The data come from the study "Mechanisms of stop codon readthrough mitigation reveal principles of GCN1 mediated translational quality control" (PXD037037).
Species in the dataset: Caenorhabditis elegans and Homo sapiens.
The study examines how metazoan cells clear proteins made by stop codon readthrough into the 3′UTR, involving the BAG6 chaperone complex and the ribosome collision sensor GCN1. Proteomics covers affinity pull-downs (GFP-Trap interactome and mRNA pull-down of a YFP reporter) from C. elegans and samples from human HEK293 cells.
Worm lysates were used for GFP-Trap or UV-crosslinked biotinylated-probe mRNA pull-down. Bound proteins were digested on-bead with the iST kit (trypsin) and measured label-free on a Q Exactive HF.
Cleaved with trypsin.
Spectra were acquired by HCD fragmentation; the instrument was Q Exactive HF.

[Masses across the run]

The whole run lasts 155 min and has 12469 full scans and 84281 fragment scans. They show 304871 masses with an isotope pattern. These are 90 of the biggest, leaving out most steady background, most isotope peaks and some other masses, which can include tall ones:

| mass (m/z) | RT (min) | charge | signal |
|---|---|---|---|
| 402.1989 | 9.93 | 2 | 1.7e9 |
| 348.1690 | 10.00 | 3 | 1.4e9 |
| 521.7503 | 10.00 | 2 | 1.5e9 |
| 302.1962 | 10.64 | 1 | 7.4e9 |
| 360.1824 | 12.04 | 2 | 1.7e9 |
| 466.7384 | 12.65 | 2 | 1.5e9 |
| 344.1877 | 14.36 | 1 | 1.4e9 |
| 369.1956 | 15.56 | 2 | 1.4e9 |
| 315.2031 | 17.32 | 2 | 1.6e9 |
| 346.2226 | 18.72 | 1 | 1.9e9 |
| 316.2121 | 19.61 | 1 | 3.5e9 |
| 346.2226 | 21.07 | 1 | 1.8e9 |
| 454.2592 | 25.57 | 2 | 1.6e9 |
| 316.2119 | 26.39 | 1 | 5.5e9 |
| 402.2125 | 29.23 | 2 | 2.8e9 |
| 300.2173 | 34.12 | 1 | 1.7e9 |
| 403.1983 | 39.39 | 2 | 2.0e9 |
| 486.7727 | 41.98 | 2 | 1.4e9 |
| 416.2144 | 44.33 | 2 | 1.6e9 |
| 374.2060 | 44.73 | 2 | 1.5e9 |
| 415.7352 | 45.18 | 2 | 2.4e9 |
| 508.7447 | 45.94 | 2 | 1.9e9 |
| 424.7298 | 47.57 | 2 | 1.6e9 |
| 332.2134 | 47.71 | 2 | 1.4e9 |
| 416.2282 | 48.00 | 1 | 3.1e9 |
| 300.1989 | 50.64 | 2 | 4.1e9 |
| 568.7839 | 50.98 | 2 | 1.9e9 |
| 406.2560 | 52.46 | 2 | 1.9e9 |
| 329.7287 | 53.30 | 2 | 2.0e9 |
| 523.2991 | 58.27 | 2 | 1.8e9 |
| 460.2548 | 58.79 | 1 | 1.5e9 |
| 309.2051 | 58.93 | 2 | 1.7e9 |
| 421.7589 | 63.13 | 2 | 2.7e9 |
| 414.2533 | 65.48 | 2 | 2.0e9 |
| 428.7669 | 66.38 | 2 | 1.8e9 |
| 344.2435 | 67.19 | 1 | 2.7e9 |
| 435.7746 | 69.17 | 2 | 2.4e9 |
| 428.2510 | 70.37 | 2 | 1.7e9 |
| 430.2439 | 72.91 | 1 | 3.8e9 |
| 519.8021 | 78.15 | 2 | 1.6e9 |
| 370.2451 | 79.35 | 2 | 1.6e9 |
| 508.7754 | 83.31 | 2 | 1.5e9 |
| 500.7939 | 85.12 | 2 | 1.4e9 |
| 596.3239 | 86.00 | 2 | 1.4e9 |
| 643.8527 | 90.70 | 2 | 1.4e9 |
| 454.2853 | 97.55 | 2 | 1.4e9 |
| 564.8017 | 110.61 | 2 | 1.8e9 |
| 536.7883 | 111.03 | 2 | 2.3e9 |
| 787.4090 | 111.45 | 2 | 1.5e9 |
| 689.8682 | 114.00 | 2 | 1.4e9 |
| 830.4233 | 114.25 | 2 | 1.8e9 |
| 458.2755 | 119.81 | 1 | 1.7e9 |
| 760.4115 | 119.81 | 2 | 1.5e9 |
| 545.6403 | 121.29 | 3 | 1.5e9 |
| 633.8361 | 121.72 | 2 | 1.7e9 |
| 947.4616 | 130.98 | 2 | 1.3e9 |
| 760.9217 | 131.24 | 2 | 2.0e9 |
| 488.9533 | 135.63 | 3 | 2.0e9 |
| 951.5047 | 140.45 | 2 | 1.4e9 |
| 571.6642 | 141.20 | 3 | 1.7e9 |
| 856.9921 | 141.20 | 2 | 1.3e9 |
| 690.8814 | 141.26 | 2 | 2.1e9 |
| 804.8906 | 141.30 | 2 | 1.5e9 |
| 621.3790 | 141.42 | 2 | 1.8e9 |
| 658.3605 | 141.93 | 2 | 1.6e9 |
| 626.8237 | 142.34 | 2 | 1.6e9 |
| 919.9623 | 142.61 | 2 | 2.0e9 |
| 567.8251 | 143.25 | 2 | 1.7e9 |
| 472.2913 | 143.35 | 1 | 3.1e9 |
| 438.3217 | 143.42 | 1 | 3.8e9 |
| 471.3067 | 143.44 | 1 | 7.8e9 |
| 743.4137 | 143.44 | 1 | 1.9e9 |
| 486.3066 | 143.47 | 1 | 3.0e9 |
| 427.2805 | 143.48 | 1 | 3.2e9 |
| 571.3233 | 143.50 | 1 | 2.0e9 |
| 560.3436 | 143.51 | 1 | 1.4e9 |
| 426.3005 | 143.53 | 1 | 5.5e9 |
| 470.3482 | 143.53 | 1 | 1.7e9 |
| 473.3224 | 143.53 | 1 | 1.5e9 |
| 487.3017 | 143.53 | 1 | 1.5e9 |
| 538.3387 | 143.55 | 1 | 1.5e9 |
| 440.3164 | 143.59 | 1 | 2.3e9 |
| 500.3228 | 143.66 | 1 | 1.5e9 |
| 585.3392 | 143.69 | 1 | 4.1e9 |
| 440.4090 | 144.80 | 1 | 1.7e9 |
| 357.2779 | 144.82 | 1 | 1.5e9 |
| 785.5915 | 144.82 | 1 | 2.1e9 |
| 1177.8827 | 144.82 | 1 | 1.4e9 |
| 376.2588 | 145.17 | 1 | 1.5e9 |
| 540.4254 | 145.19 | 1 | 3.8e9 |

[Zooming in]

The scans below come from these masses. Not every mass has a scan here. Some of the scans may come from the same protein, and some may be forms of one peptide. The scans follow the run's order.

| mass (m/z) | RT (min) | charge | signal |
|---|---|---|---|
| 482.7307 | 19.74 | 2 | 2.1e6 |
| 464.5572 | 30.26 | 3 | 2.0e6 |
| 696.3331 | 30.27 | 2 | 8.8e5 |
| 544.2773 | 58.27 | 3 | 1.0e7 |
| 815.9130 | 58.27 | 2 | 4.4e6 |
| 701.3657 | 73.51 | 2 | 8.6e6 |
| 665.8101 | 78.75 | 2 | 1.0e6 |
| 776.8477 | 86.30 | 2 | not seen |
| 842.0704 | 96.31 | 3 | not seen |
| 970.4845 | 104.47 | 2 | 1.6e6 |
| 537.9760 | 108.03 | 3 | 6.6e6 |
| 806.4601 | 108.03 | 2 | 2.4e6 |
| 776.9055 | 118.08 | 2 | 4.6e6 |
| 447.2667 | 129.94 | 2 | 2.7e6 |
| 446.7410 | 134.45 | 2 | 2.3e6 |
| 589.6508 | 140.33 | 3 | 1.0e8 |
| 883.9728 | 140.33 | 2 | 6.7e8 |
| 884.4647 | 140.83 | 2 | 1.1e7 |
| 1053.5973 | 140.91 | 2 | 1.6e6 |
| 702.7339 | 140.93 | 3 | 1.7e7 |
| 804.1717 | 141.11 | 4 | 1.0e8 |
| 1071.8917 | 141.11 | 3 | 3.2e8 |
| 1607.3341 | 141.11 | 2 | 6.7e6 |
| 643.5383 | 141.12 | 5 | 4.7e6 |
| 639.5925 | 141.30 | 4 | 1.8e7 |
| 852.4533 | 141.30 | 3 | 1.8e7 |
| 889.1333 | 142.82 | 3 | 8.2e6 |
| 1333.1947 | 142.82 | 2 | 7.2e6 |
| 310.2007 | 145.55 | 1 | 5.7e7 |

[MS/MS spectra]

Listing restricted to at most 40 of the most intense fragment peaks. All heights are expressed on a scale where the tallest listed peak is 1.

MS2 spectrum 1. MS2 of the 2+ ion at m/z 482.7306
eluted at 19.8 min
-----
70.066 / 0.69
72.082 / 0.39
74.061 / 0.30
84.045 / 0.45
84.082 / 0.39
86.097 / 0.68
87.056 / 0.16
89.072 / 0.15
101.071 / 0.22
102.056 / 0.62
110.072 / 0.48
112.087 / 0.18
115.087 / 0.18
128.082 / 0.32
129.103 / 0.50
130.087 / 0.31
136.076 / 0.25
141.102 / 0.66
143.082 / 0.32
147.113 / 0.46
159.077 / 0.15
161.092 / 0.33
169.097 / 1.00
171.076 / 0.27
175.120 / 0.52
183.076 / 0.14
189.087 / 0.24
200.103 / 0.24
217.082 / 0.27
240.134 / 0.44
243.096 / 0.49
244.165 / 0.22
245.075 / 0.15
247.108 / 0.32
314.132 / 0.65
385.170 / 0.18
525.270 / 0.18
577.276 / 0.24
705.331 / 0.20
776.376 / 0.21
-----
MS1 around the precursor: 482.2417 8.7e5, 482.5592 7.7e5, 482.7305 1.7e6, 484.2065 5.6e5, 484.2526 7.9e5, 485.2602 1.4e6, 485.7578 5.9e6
Peak labels: 175.120 [y1]; 577.276 [y4]; 705.331 [y5]; 776.376 [y6]; 189.087 [b2]; 171.076 [b2-H2O]; 74.061 [a1]; 161.092 [a2]; 84.045 [imm(E-H2O)]; 86.097 [imm(L/I)]; 101.071 [imm(Q)]; 102.056 [imm(E)]; 112.087 [imm(R-NH3)]
Interpretation: TSAQC(cam)LER
ID confidence: 99%
Source protein: Cell division cycle 5-like protein (cdc-5l, G5EFC4)

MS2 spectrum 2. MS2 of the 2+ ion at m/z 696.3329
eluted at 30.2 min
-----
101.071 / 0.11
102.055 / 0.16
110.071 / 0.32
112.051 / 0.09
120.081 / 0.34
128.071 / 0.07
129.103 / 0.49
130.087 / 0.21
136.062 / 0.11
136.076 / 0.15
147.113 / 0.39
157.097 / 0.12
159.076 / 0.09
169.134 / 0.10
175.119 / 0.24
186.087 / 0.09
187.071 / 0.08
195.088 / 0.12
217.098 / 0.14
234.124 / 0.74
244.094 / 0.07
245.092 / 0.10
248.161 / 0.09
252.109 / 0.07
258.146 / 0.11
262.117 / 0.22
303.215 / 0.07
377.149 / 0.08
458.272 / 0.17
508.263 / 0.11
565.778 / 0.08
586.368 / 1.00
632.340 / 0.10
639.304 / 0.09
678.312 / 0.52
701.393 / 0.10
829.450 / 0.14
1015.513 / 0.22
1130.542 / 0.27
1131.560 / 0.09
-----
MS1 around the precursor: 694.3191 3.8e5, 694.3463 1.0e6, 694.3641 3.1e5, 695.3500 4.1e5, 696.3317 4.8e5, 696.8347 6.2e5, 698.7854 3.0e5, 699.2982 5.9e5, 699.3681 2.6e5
Peak labels: 147.113 [y1]; 303.215 [y2]; 586.368 [y5]; 701.393 [y6]; 829.450 [y7]; 1015.513 [y9]; 508.263 [y9^2]; 1130.542 [y10]; 565.778 [y10^2]; 639.304 [y11^2]; 262.117 [b2]; 377.149 [b3]; 129.103 [y1-H2O]; 130.087 [y1-NH3]; 245.092 [b2-NH3]; 234.124 [a2]; 159.076 [internal GE-CO]; 187.071 [internal GE]; 244.094 [internal QD]; 101.071 [imm(Q)]; 102.055 [imm(E)]; 120.081 [imm(F)]
Interpretation: NFDGEQDPSVRK
ID confidence: 99%
Source protein: ATP-dependent RNA helicase (ddx-10, Q9N478)

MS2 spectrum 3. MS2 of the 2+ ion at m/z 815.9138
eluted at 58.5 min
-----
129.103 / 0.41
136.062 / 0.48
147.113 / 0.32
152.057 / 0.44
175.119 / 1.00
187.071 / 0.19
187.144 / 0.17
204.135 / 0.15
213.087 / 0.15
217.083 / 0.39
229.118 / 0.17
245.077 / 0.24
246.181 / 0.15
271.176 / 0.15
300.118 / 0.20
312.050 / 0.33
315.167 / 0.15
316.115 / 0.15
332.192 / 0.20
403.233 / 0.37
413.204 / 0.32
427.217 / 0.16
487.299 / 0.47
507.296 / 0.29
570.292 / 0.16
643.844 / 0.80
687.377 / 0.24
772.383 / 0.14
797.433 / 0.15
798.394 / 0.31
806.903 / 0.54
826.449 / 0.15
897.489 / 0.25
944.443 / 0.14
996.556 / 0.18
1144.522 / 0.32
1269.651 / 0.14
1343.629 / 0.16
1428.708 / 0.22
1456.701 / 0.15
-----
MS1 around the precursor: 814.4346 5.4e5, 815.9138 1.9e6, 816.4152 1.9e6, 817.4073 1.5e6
Peak labels: 175.119 [y1]; 487.299 [y4]; 687.377 [y6]; 507.296 [y9^2]; 643.844 [y12^2]; 944.443 [b10]; 1144.522 [b12]; 1343.629 [b14]; 1456.701 [b15]; 271.176 [y2-NH3]; 826.449 [y7-NH3]; 897.489 [y8-NH3]; 996.556 [y9-NH3]; 1269.651 [y12-NH3]; 1428.708 [a15]; 806.903 [prec-H2O^2]; 187.071 [internal GE]; 217.083 [internal SE]; 229.118 [internal EV]
Interpretation: ASGEGSEVARAEAQIR
ID confidence: 90%
Source protein: ATP synthase subunit delta, mitochondrial (F58F12.1, Q09544)

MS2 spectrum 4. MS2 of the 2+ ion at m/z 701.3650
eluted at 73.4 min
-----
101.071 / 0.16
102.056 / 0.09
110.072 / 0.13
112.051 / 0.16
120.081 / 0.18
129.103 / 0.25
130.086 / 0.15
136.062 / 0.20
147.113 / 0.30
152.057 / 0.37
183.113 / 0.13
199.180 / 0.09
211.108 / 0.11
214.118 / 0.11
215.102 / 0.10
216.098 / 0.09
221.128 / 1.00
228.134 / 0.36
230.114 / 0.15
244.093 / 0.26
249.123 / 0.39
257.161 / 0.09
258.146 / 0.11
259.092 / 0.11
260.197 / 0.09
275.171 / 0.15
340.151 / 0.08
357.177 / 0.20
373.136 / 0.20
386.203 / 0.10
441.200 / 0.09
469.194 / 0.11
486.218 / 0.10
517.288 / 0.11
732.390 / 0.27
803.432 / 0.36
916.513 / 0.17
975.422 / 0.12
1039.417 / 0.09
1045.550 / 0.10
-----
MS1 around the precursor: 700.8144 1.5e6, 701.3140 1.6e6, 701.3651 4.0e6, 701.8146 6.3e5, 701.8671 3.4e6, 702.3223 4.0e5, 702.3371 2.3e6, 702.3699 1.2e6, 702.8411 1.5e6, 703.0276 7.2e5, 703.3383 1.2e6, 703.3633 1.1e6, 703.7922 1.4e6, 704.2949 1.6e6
Peak labels: 147.113 [y1]; 275.171 [y2]; 732.390 [y7]; 803.432 [y8]; 916.513 [y9]; 1045.550 [y10]; 228.134 [b2]; 357.177 [b3]; 486.218 [b4]; 129.103 [y1-H2O]; 130.086 [y1-NH3]; 257.161 [y2-H2O]; 258.146 [y2-NH3]; 386.203 [y3-H2O]; 211.108 [b2-NH3]; 340.151 [b3-NH3]; 469.194 [b4-NH3]; 216.098 [internal AGS]; 373.136 [internal NEE]; 101.071 [imm(Q)]; 102.056 [imm(E)]
Interpretation: INEEIAGSALEQK
ID confidence: 99%
Source protein: Cell division cycle 5-like protein (cdc-5l, G5EFC4)

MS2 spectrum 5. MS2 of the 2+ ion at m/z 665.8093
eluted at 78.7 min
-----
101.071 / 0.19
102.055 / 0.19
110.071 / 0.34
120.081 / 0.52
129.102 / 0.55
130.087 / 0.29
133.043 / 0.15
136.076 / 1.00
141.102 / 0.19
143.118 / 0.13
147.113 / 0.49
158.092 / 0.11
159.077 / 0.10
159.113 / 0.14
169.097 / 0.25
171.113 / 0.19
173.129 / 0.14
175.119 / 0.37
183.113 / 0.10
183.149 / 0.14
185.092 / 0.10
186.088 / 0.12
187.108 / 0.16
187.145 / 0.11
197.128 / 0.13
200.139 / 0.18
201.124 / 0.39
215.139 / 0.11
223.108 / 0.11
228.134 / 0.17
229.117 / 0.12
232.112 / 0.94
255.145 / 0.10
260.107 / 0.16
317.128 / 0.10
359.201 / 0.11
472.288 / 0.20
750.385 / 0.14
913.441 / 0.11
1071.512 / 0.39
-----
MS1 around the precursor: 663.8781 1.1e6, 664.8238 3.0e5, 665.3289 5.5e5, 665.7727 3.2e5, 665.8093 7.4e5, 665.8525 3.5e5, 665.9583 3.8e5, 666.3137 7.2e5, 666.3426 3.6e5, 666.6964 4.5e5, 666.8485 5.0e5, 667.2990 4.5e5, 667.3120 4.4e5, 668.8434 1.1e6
Peak labels: 175.119 [y1]; 359.201 [y3]; 472.288 [y4]; 750.385 [y6]; 913.441 [y7]; 1071.512 [y9]; 260.107 [b2]; 317.128 [b3]; 158.092 [y1-NH3]; 255.145 [y2-NH3]; 133.043 [a1]; 232.112 [a2]; 159.077 [internal GT]; 173.129 [internal IS-CO]; 183.113 [internal IS-H2O]; 185.092 [internal SP]; 201.124 [internal IS]; 229.117 [internal DI]; 136.076 [imm(Y)]
Interpretation: C(cam)VGTYYDISPR
ID confidence: 99%
Source protein: Phosphatidylcholine transfer protein (C06H2.2, Q17764)

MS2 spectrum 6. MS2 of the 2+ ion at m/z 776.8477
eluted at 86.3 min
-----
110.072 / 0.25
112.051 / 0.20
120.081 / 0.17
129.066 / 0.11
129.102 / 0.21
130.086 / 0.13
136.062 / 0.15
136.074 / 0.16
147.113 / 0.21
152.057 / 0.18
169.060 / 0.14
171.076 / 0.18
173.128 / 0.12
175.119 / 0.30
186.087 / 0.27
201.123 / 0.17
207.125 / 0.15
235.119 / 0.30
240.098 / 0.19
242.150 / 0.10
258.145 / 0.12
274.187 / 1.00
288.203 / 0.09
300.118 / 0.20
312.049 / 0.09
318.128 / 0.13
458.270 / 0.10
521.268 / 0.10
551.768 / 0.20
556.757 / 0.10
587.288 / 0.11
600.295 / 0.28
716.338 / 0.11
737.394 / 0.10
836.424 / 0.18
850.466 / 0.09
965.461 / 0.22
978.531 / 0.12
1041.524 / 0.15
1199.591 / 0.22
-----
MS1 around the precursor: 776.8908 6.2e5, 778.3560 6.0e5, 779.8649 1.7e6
Peak labels: 147.113 [y1]; 186.087 [b2]; 129.102 [y1-H2O]; 130.086 [y1-NH3]; 258.145 [y2-NH3]; 169.060 [b2-NH3]
Interpretation: GQEETM(ox)LDEVEQK via the M+1 peak
ID confidence: 60%
Source protein: ATP-dependent RNA helicase (ddx-10, Q9N478), if the peptide is right

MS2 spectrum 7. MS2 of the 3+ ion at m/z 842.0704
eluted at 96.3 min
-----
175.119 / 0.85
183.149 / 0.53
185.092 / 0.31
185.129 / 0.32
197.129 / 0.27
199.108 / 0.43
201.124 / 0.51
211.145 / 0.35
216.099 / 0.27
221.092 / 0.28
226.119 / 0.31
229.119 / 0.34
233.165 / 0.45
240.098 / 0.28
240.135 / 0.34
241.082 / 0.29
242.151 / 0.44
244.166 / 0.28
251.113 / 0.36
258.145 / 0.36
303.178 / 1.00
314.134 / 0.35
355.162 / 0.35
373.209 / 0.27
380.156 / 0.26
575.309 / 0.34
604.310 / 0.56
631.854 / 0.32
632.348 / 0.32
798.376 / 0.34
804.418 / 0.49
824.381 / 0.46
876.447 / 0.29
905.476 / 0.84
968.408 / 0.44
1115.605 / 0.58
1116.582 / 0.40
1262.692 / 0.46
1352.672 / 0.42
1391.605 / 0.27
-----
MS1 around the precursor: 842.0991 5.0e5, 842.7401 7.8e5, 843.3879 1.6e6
Peak labels: 175.119 [y1]; 303.178 [y2]; 604.310 [y5]; 804.418 [y7]; 905.476 [y8]; 1115.605 [y10]; 216.099 [b2]; 968.408 [b9]; 240.135 [internal PAA]; 314.134 [internal DTP]; 355.162 [internal PAAD]
Interpretation: TNGDIHNDTPAADSPITSLSVDQR
ID confidence: 90%
Source protein: WD_REPEATS_REGION domain-containing protein (CELE_Y45F10D.7, O62477)

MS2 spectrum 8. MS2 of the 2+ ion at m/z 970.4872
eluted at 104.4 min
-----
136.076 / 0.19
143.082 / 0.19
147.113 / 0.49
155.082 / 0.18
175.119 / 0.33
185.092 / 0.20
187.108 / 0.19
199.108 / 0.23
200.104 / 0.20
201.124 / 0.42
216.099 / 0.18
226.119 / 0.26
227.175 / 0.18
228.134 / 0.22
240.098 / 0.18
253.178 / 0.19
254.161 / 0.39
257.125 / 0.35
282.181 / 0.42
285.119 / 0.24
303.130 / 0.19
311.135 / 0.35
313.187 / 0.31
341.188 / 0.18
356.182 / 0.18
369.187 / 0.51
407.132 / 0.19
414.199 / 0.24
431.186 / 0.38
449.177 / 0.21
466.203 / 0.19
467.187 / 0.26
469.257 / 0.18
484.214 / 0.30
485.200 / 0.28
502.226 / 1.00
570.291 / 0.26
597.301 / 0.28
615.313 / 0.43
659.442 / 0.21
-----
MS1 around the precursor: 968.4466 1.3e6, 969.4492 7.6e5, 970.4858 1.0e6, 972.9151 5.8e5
Peak labels: nothing assigned
Interpretation: no peptide assigned

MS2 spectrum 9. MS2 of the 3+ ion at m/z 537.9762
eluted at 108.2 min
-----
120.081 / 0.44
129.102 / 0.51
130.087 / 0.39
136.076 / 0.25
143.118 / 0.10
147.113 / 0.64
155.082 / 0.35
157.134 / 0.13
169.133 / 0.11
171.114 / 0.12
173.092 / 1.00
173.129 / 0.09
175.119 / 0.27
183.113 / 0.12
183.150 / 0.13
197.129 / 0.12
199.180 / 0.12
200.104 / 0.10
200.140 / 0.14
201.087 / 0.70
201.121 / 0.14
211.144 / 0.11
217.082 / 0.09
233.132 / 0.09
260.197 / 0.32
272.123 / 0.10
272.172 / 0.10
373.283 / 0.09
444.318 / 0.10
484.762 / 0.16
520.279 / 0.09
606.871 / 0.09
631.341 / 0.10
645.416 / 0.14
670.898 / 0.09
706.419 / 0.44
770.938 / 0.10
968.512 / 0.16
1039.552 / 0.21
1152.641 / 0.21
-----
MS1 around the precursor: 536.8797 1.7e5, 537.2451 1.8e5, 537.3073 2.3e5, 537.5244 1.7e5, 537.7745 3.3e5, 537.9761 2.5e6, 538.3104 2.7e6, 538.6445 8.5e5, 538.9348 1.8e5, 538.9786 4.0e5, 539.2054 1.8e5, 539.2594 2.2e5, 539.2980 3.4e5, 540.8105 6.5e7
Peak labels: 147.113 [y1]; 260.197 [y2]; 373.283 [y3]; 444.318 [y4]; 606.871 [y11^2]; 670.898 [y12^2]; 706.419 [y13^2]; 770.938 [y14^2]; 201.087 [b2]; 272.123 [b3]; 968.512 [b9]; 484.762 [b9^2]; 1039.552 [b10]; 520.279 [b10^2]; 129.102 [y1-H2O]; 130.087 [y1-NH3]; 173.092 [a2]; 143.118 [internal VA-CO]; 171.114 [internal VA]; 200.104 [internal AQ]
Interpretation: AEAQIRAEVAEALIK
ID confidence: 99%
Source protein: ATP synthase subunit delta, mitochondrial (F58F12.1, Q09544)

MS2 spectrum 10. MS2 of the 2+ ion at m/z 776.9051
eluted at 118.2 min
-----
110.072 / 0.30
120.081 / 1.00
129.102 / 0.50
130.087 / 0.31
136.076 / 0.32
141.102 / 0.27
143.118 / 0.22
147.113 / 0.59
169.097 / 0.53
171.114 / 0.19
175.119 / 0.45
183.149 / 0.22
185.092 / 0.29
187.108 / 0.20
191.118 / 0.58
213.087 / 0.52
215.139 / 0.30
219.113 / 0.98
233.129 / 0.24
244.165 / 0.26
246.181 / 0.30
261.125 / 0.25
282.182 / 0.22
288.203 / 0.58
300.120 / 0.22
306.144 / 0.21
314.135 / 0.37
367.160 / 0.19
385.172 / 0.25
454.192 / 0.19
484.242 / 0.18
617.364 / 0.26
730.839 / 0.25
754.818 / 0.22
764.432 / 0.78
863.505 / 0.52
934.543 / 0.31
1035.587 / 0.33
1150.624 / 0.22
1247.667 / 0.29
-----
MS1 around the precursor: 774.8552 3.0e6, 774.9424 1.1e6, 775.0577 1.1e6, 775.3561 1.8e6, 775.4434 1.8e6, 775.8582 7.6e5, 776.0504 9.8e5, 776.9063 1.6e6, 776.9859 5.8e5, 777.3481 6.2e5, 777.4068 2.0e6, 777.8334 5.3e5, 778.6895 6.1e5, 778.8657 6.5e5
Peak labels: 147.113 [y1]; 246.181 [y2]; 617.364 [y6]; 764.432 [y7]; 863.505 [y8]; 934.543 [y9]; 1035.587 [y10]; 1150.624 [y11]; 1247.667 [y12]; 219.113 [b2]; 306.144 [b3]; 129.102 [y1-H2O]; 130.087 [y1-NH3]; 191.118 [a2]; 143.118 [internal AV-CO]; 171.114 [internal AV]; 185.092 [internal SP]; 213.087 [internal PD]; 300.120 [internal SPD]; 314.135 [internal PDT]; 385.172 [internal PDTA]; 484.242 [internal PDTAV]; 120.081 [imm(F)]
Interpretation: FASPDTAVFSNAVVK
ID confidence: 99%
Source protein: ATP synthase subunit delta, mitochondrial (F58F12.1, Q09544)

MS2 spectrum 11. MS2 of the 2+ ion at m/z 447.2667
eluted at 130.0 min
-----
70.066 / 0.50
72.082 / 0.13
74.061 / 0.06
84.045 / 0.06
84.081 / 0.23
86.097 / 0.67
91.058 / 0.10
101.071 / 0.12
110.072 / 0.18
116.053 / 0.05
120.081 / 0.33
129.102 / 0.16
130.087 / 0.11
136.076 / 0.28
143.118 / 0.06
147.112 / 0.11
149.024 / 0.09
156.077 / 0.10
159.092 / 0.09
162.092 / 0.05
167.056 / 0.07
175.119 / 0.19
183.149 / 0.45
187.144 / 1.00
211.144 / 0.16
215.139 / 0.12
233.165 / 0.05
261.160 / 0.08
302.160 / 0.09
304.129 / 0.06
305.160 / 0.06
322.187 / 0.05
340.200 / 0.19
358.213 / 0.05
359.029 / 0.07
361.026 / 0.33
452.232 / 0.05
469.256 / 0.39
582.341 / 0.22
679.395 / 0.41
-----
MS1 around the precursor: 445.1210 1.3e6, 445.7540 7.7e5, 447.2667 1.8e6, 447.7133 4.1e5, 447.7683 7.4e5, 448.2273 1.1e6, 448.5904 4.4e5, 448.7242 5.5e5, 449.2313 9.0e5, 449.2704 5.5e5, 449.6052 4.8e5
Peak labels: 175.119 [y1]; 322.187 [y2]; 469.256 [y3]; 582.341 [y4]; 679.395 [y5]; 340.200 [y5^2]; 215.139 [b2]; 305.160 [y2-NH3]; 452.232 [y3-NH3]; 74.061 [a1]; 187.144 [a2]; 183.149 [internal IP-CO]; 211.144 [internal IP]; 233.165 [internal IF-CO]; 261.160 [internal IF]; 358.213 [internal PIF]; 70.066 [imm(P)]; 86.097 [imm(L/I)]; 120.081 [imm(F)]
Interpretation: TIPIFFR
ID confidence: 99%
Source protein: WD_REPEATS_REGION domain-containing protein (CELE_Y45F10D.7, O62477)

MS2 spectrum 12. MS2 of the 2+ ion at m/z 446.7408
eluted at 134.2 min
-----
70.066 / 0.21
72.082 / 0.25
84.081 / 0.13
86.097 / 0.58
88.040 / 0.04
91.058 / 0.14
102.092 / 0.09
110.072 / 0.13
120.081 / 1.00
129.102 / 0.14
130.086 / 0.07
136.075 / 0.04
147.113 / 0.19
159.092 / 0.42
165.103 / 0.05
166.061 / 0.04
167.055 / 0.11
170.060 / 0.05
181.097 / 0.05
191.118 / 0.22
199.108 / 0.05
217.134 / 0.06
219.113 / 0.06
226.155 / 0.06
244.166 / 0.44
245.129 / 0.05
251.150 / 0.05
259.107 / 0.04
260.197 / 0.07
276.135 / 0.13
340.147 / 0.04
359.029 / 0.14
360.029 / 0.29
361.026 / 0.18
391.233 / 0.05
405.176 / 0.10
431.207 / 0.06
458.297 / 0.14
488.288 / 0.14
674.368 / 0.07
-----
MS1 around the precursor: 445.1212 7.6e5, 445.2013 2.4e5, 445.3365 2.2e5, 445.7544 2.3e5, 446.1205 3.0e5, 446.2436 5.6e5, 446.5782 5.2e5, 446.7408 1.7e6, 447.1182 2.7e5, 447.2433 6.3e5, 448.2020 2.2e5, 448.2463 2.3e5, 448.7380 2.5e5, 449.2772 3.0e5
Peak labels: 147.113 [y1]; 244.166 [y2]; 391.233 [y3]; 488.288 [y4]; 674.368 [y5]; 219.113 [b2]; 129.102 [y1-H2O]; 130.086 [y1-NH3]; 226.155 [y2-H2O]; 191.118 [a2]; 217.134 [internal PF-CO]; 245.129 [internal PF]; 431.207 [internal WPF]; 70.066 [imm(P)]; 84.081 [imm(K-NH3)]; 120.081 [imm(F)]; 159.092 [imm(W)]
Interpretation: FAWPFPK
ID confidence: 99%
Source protein: Tafazzin family protein (acl-3, Q23598)

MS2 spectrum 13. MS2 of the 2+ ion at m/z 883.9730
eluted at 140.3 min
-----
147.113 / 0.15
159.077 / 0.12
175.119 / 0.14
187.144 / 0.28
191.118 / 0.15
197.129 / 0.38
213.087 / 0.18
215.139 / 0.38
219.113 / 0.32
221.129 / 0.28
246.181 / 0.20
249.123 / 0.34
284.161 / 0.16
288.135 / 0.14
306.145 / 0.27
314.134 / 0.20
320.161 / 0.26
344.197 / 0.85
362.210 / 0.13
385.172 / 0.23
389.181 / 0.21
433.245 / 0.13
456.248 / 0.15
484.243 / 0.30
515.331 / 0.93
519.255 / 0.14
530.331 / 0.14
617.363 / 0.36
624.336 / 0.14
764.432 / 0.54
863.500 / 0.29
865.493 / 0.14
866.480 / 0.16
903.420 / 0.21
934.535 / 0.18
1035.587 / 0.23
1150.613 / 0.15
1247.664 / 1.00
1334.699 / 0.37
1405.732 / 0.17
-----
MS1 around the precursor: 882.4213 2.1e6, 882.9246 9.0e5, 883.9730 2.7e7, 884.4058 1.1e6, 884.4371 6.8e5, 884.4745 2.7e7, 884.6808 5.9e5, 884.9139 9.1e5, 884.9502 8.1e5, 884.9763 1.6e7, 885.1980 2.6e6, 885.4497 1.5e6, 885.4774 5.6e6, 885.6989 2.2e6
Relative to scan 10, this peptide measures about 214.14 Da heavier. The peaks in common include scan 10's y2, y6, y7, y8, y9, y10, y11 and y12. Moved by the same mass: scan 10's b2 to 433.245 (b4 here).
Peak labels: 147.113 [y1]; 246.181 [y2]; 530.331 [y5]; 617.363 [y6]; 764.432 [y7]; 863.500 [y8]; 934.535 [y9]; 1035.587 [y10]; 1150.613 [y11]; 1247.664 [y12]; 624.336 [y12^2]; 1334.699 [y13]; 1405.732 [y14]; 215.139 [b2]; 362.210 [b3]; 433.245 [b4]; 197.129 [b2-H2O]; 344.197 [b3-H2O]; 187.144 [a2]; 159.077 [internal AS]; 191.118 [internal FA-CO]; 213.087 [internal PD]; 219.113 [internal FA]; 221.129 [internal TF-CO]; 249.123 [internal TF]; 288.135 [internal FAS-H2O]; 306.145 [internal FAS]; 314.134 [internal PDT]; 320.161 [internal TFA]; 385.172 [internal PDTA]; 484.243 [internal PDTAV]
Interpretation: LTFASPDTAVFSNAVVK
ID confidence: 99%
Source protein: ATP synthase subunit delta, mitochondrial (F58F12.1, Q09544)

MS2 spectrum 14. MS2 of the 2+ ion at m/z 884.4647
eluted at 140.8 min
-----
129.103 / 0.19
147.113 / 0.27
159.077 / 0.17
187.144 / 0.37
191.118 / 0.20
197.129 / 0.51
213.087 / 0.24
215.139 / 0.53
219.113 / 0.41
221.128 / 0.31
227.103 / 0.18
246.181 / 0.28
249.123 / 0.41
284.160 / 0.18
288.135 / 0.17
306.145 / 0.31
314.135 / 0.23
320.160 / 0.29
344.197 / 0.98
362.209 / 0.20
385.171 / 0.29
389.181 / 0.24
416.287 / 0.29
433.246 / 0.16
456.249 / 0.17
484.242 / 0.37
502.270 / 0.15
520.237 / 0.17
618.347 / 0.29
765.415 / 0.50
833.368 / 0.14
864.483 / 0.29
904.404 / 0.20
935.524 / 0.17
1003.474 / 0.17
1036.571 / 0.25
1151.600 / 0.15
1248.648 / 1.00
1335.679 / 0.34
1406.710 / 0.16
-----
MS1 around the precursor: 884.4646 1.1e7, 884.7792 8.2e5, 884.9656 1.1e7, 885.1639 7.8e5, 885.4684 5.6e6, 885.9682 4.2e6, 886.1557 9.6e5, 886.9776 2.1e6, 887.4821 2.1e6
Compared with scan 13, the neutral mass is about 0.98 Da heavier. Shared peaks include scan 13's b2, b3, b4, y1 and y2. Moved by the same mass: scan 13's y6 to 618.347, y7 to 765.415, y8 to 864.483, y9 to 935.524, y10 to 1036.571.
Peak labels: 147.113 [y1]; 246.181 [y2]; 416.287 [y4]; 618.347 [y6]; 765.415 [y7]; 864.483 [y8]; 935.524 [y9]; 1036.571 [y10]; 1151.600 [y11]; 1248.648 [y12]; 1335.679 [y13]; 1406.710 [y14]; 215.139 [b2]; 362.209 [b3]; 433.246 [b4]; 129.103 [y1-H2O]; 197.129 [b2-H2O]; 344.197 [b3-H2O]; 502.270 [b5-H2O]; 187.144 [a2]; 159.077 [internal AS]; 191.118 [internal FA-CO]; 213.087 [internal PD]; 219.113 [internal FA]; 221.128 [internal TF-CO]; 249.123 [internal TF]; 288.135 [internal FAS-H2O]; 306.145 [internal FAS]; 314.135 [internal PDT]; 320.160 [internal TFA]; 385.171 [internal PDTA]; 484.242 [internal PDTAV]
Interpretation: LTFASPDTAVFSN(deam)AVVK
ID confidence: 98%
Source protein: ATP synthase subunit delta, mitochondrial (F58F12.1, Q09544)

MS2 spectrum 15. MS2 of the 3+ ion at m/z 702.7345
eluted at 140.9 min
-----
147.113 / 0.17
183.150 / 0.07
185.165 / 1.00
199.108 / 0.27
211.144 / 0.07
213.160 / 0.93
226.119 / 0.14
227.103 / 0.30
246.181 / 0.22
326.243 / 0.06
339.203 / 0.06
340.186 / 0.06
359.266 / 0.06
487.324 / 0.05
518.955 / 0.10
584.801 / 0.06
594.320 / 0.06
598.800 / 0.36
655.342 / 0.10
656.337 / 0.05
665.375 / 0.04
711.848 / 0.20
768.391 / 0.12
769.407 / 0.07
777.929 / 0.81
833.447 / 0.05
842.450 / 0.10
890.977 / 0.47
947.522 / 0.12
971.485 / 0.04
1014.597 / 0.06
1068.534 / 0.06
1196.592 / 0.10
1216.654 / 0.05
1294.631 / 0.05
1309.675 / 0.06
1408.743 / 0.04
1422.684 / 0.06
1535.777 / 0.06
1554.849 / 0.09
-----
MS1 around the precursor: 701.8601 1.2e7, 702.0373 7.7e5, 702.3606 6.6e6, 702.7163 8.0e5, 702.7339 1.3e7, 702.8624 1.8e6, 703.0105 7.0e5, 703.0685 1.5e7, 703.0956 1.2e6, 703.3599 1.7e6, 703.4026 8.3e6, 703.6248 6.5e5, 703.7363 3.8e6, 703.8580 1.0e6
Peak labels: 147.113 [y1]; 246.181 [y2]; 359.266 [y3]; 487.324 [y4]; 1014.597 [y8]; 1216.654 [y10]; 665.375 [y11^2]; 1554.849 [y13]; 777.929 [y13^2]; 842.450 [y14^2]; 890.977 [y15^2]; 594.320 [y15^3]; 947.522 [y16^2]; 213.160 [b2]; 326.243 [b3]; 833.447 [y14-H2O^2]; 185.165 [a2]; 183.150 [internal LP-CO]; 199.108 [internal PE-CO]; 211.144 [internal LP]; 226.119 [internal PQ]; 227.103 [internal PE]; 339.203 [internal PQI]; 340.186 [internal LPE]
Interpretation: LVLPEPQISDRELEQIVK
ID confidence: 99%
Source protein: Cell division cycle 5-like protein (cdc-5l, G5EFC4)

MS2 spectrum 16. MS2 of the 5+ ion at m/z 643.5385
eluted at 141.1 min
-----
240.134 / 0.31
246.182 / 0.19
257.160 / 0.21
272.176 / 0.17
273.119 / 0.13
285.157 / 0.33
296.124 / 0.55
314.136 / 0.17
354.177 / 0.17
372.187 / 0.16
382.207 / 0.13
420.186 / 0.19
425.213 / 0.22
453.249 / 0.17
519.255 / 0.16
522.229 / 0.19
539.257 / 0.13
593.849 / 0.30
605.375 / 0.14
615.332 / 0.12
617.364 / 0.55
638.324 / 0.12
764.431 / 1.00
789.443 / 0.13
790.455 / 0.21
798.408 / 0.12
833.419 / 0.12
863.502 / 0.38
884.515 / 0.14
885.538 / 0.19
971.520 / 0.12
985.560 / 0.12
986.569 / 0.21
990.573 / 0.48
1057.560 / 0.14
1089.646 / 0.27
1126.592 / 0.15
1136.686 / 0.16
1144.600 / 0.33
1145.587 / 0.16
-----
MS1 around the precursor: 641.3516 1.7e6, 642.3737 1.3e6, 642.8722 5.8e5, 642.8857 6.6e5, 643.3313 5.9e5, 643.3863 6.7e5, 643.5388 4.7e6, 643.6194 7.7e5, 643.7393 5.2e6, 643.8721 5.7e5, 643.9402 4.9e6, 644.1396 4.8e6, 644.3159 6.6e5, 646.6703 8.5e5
Compared with scan 13, this peptide measures about 1446.72 Da heavier. Shared peaks include scan 13's y2, y6, y7 and y8.
Peak labels: 246.182 [y2]; 617.364 [y6]; 764.431 [y7]; 863.502 [y8]; 285.157 [b4]; 382.207 [b5]; 453.249 [b6]; 638.324 [b8]; 615.332 [y12-H2O^2]; 257.160 [a4]; 240.134 [internal AAP]; 273.119 [internal SNA]; 296.124 [internal PDT-H2O]; 314.136 [internal PDT]; 354.177 [internal PAAN]; 372.187 [internal SNAV]; 420.186 [internal FSNA]; 425.213 [internal PAANA]; 539.257 [internal PAANAN]
Interpretation: AAAAPAANANPEELRLTFASPDTAVFSNAVVK
ID confidence: 90%
Source protein: ATP synthase subunit delta, mitochondrial (F58F12.1, Q09544)

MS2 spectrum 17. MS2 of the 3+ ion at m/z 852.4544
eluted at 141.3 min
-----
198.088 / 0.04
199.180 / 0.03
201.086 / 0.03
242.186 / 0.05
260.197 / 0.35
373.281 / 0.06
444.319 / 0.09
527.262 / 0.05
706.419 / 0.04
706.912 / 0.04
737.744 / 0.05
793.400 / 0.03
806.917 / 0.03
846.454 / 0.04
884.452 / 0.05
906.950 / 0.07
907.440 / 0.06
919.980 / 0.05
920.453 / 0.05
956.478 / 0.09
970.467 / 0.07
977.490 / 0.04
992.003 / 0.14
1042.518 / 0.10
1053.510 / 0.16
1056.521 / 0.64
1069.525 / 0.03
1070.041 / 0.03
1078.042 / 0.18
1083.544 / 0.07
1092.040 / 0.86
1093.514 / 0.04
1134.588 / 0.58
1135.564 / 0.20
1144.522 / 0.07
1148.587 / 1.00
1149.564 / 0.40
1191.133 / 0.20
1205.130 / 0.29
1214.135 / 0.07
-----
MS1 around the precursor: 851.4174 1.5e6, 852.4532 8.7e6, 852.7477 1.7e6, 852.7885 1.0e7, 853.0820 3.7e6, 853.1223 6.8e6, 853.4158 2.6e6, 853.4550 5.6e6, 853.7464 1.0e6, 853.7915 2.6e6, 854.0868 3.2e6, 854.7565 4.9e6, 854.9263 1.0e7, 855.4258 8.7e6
Against scan 9, this peptide measures about 943.43 Da heavier. The peaks in common include that scan's y2, y3, y4 and y13^2. Moved by the same mass, divided by the ion's charge: that scan's b2 to 1144.522 (b12 here), b9^2 to 956.478 (b19^2 here), b10^2 to 992.003 (b20^2 here).
Peak labels: 260.197 [y2]; 373.281 [y3]; 444.319 [y4]; 706.419 [y13^2]; 1144.522 [b12]; 806.917 [b16^2]; 906.950 [b18^2]; 956.478 [b19^2]; 992.003 [b20^2]; 1056.521 [b21^2]; 1092.040 [b22^2]; 1148.587 [b23^2]; 1205.130 [b24^2]; 242.186 [y2-H2O]; 198.088 [b3-H2O]; 846.454 [prec-H2O^3]; 201.086 [internal AE]
Interpretation: ASGEGSEVARAEAQIRAEVAEALIK
ID confidence: 90%
Source protein: ATP synthase subunit delta, mitochondrial (F58F12.1, Q09544)

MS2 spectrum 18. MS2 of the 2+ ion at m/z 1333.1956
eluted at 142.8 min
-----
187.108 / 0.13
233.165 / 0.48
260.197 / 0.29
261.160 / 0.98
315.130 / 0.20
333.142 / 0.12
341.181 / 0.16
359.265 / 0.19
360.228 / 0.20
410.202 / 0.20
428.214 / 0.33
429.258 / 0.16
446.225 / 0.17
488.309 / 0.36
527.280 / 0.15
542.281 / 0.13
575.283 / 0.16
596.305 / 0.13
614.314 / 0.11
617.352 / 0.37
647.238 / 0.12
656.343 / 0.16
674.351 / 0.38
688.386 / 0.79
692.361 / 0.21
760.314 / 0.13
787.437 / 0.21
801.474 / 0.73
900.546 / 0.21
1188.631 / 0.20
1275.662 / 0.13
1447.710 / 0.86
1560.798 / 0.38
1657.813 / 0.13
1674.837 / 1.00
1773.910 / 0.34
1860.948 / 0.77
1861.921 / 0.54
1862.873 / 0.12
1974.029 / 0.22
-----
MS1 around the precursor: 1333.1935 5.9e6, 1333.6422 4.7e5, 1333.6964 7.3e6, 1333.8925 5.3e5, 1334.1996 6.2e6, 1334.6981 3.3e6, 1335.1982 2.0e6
Peak labels: 260.197 [y2]; 359.265 [y3]; 488.309 [y4]; 617.352 [y5]; 688.386 [y6]; 801.474 [y7]; 900.546 [y8]; 1188.631 [y10]; 1275.662 [y11]; 1447.710 [y13]; 1560.798 [y14]; 1674.837 [y15]; 1773.910 [y16]; 1860.948 [y17]; 1974.029 [y18]; 261.160 [b2]; 360.228 [b3]; 692.361 [b7]; 1657.813 [y15-NH3]; 674.351 [b7-H2O]; 787.437 [b8-H2O]; 233.165 [a2]; 187.108 [internal VS]; 333.142 [internal SSGT]
Interpretation: LFVSSGTLSVNIDGSC(cam)QVLAEEVLK
ID confidence: 99%
Source protein: ATP synthase subunit delta, mitochondrial (F58F12.1, Q09544)

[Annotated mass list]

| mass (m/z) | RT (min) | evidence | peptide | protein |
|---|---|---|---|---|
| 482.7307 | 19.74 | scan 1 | TSAQC(cam)LER | cdc-5l |
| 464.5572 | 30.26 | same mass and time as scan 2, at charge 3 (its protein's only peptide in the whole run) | NFDGEQDPSVRK | ddx-10 (rests on one peptide) |
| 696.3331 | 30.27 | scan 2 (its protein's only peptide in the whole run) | NFDGEQDPSVRK | ddx-10 (rests on one peptide) |
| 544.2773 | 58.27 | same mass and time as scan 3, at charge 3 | ASGEGSEVARAEAQIR | F58F12.1 |
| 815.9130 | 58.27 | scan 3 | ASGEGSEVARAEAQIR | F58F12.1 |
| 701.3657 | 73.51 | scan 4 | INEEIAGSALEQK | cdc-5l |
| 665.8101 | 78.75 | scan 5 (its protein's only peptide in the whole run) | C(cam)VGTYYDISPR | C06H2.2 (rests on one peptide) |
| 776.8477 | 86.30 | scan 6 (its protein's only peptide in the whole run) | GQEETM(ox)LDEVEQK via the M+1 peak (uncertain) | ddx-10, if the peptide is right (rests on one peptide) |
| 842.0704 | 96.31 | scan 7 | TNGDIHNDTPAADSPITSLSVDQR | WD_REPEATS_REGION domain-containing protein (O62477) |
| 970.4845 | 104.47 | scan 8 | unlabelled | - |
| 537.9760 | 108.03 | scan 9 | AEAQIRAEVAEALIK | F58F12.1 |
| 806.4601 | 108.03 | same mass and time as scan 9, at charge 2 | AEAQIRAEVAEALIK | F58F12.1 |
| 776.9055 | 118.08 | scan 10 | FASPDTAVFSNAVVK | F58F12.1 |
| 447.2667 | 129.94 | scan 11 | TIPIFFR | WD_REPEATS_REGION domain-containing protein (O62477) |
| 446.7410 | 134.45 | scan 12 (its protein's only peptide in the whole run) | FAWPFPK | acl-3 (rests on one peptide) |
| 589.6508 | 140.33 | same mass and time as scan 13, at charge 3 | LTFASPDTAVFSNAVVK | F58F12.1 |
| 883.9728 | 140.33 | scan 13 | LTFASPDTAVFSNAVVK | F58F12.1 |
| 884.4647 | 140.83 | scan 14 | LTFASPDTAVFSN(deam)AVVK | F58F12.1 |
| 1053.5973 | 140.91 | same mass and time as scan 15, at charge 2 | LVLPEPQISDRELEQIVK | cdc-5l |
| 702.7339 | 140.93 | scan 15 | LVLPEPQISDRELEQIVK | cdc-5l |
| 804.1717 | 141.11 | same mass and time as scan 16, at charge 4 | AAAAPAANANPEELRLTFASPDTAVFSNAVVK | F58F12.1 |
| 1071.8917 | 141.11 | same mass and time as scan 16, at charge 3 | AAAAPAANANPEELRLTFASPDTAVFSNAVVK | F58F12.1 |
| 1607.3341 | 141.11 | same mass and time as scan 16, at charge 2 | AAAAPAANANPEELRLTFASPDTAVFSNAVVK | F58F12.1 |
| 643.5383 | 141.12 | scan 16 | AAAAPAANANPEELRLTFASPDTAVFSNAVVK | F58F12.1 |
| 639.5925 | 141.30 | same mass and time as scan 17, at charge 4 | ASGEGSEVARAEAQIRAEVAEALIK | F58F12.1 |
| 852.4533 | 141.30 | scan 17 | ASGEGSEVARAEAQIRAEVAEALIK | F58F12.1 |
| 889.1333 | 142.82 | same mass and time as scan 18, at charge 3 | LFVSSGTLSVNIDGSC(cam)QVLAEEVLK | F58F12.1 |
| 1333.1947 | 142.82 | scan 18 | LFVSSGTLSVNIDGSC(cam)QVLAEEVLK | F58F12.1 |
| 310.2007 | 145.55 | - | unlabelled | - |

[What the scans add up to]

- Scans 1, 4 and 15: 3 peptides of Cell division cycle 5-like protein (cdc-5l, G5EFC4). These scans cover residues 92-99, 290-307 and 441-453 of its 755 residues.
- Scans 3, 9, 10, 13, 14, 16, 17 and 18: 7 peptides of ATP synthase subunit delta, mitochondrial (F58F12.1, Q09544). These scans cover residues 18-49, 90-114 and 133-157 of its 163 residues.
- Scans 7 and 11: 2 peptides of WD_REPEATS_REGION domain-containing protein (CELE_Y45F10D.7, O62477). These scans cover residues 487-510 and 838-844 of its 924 residues.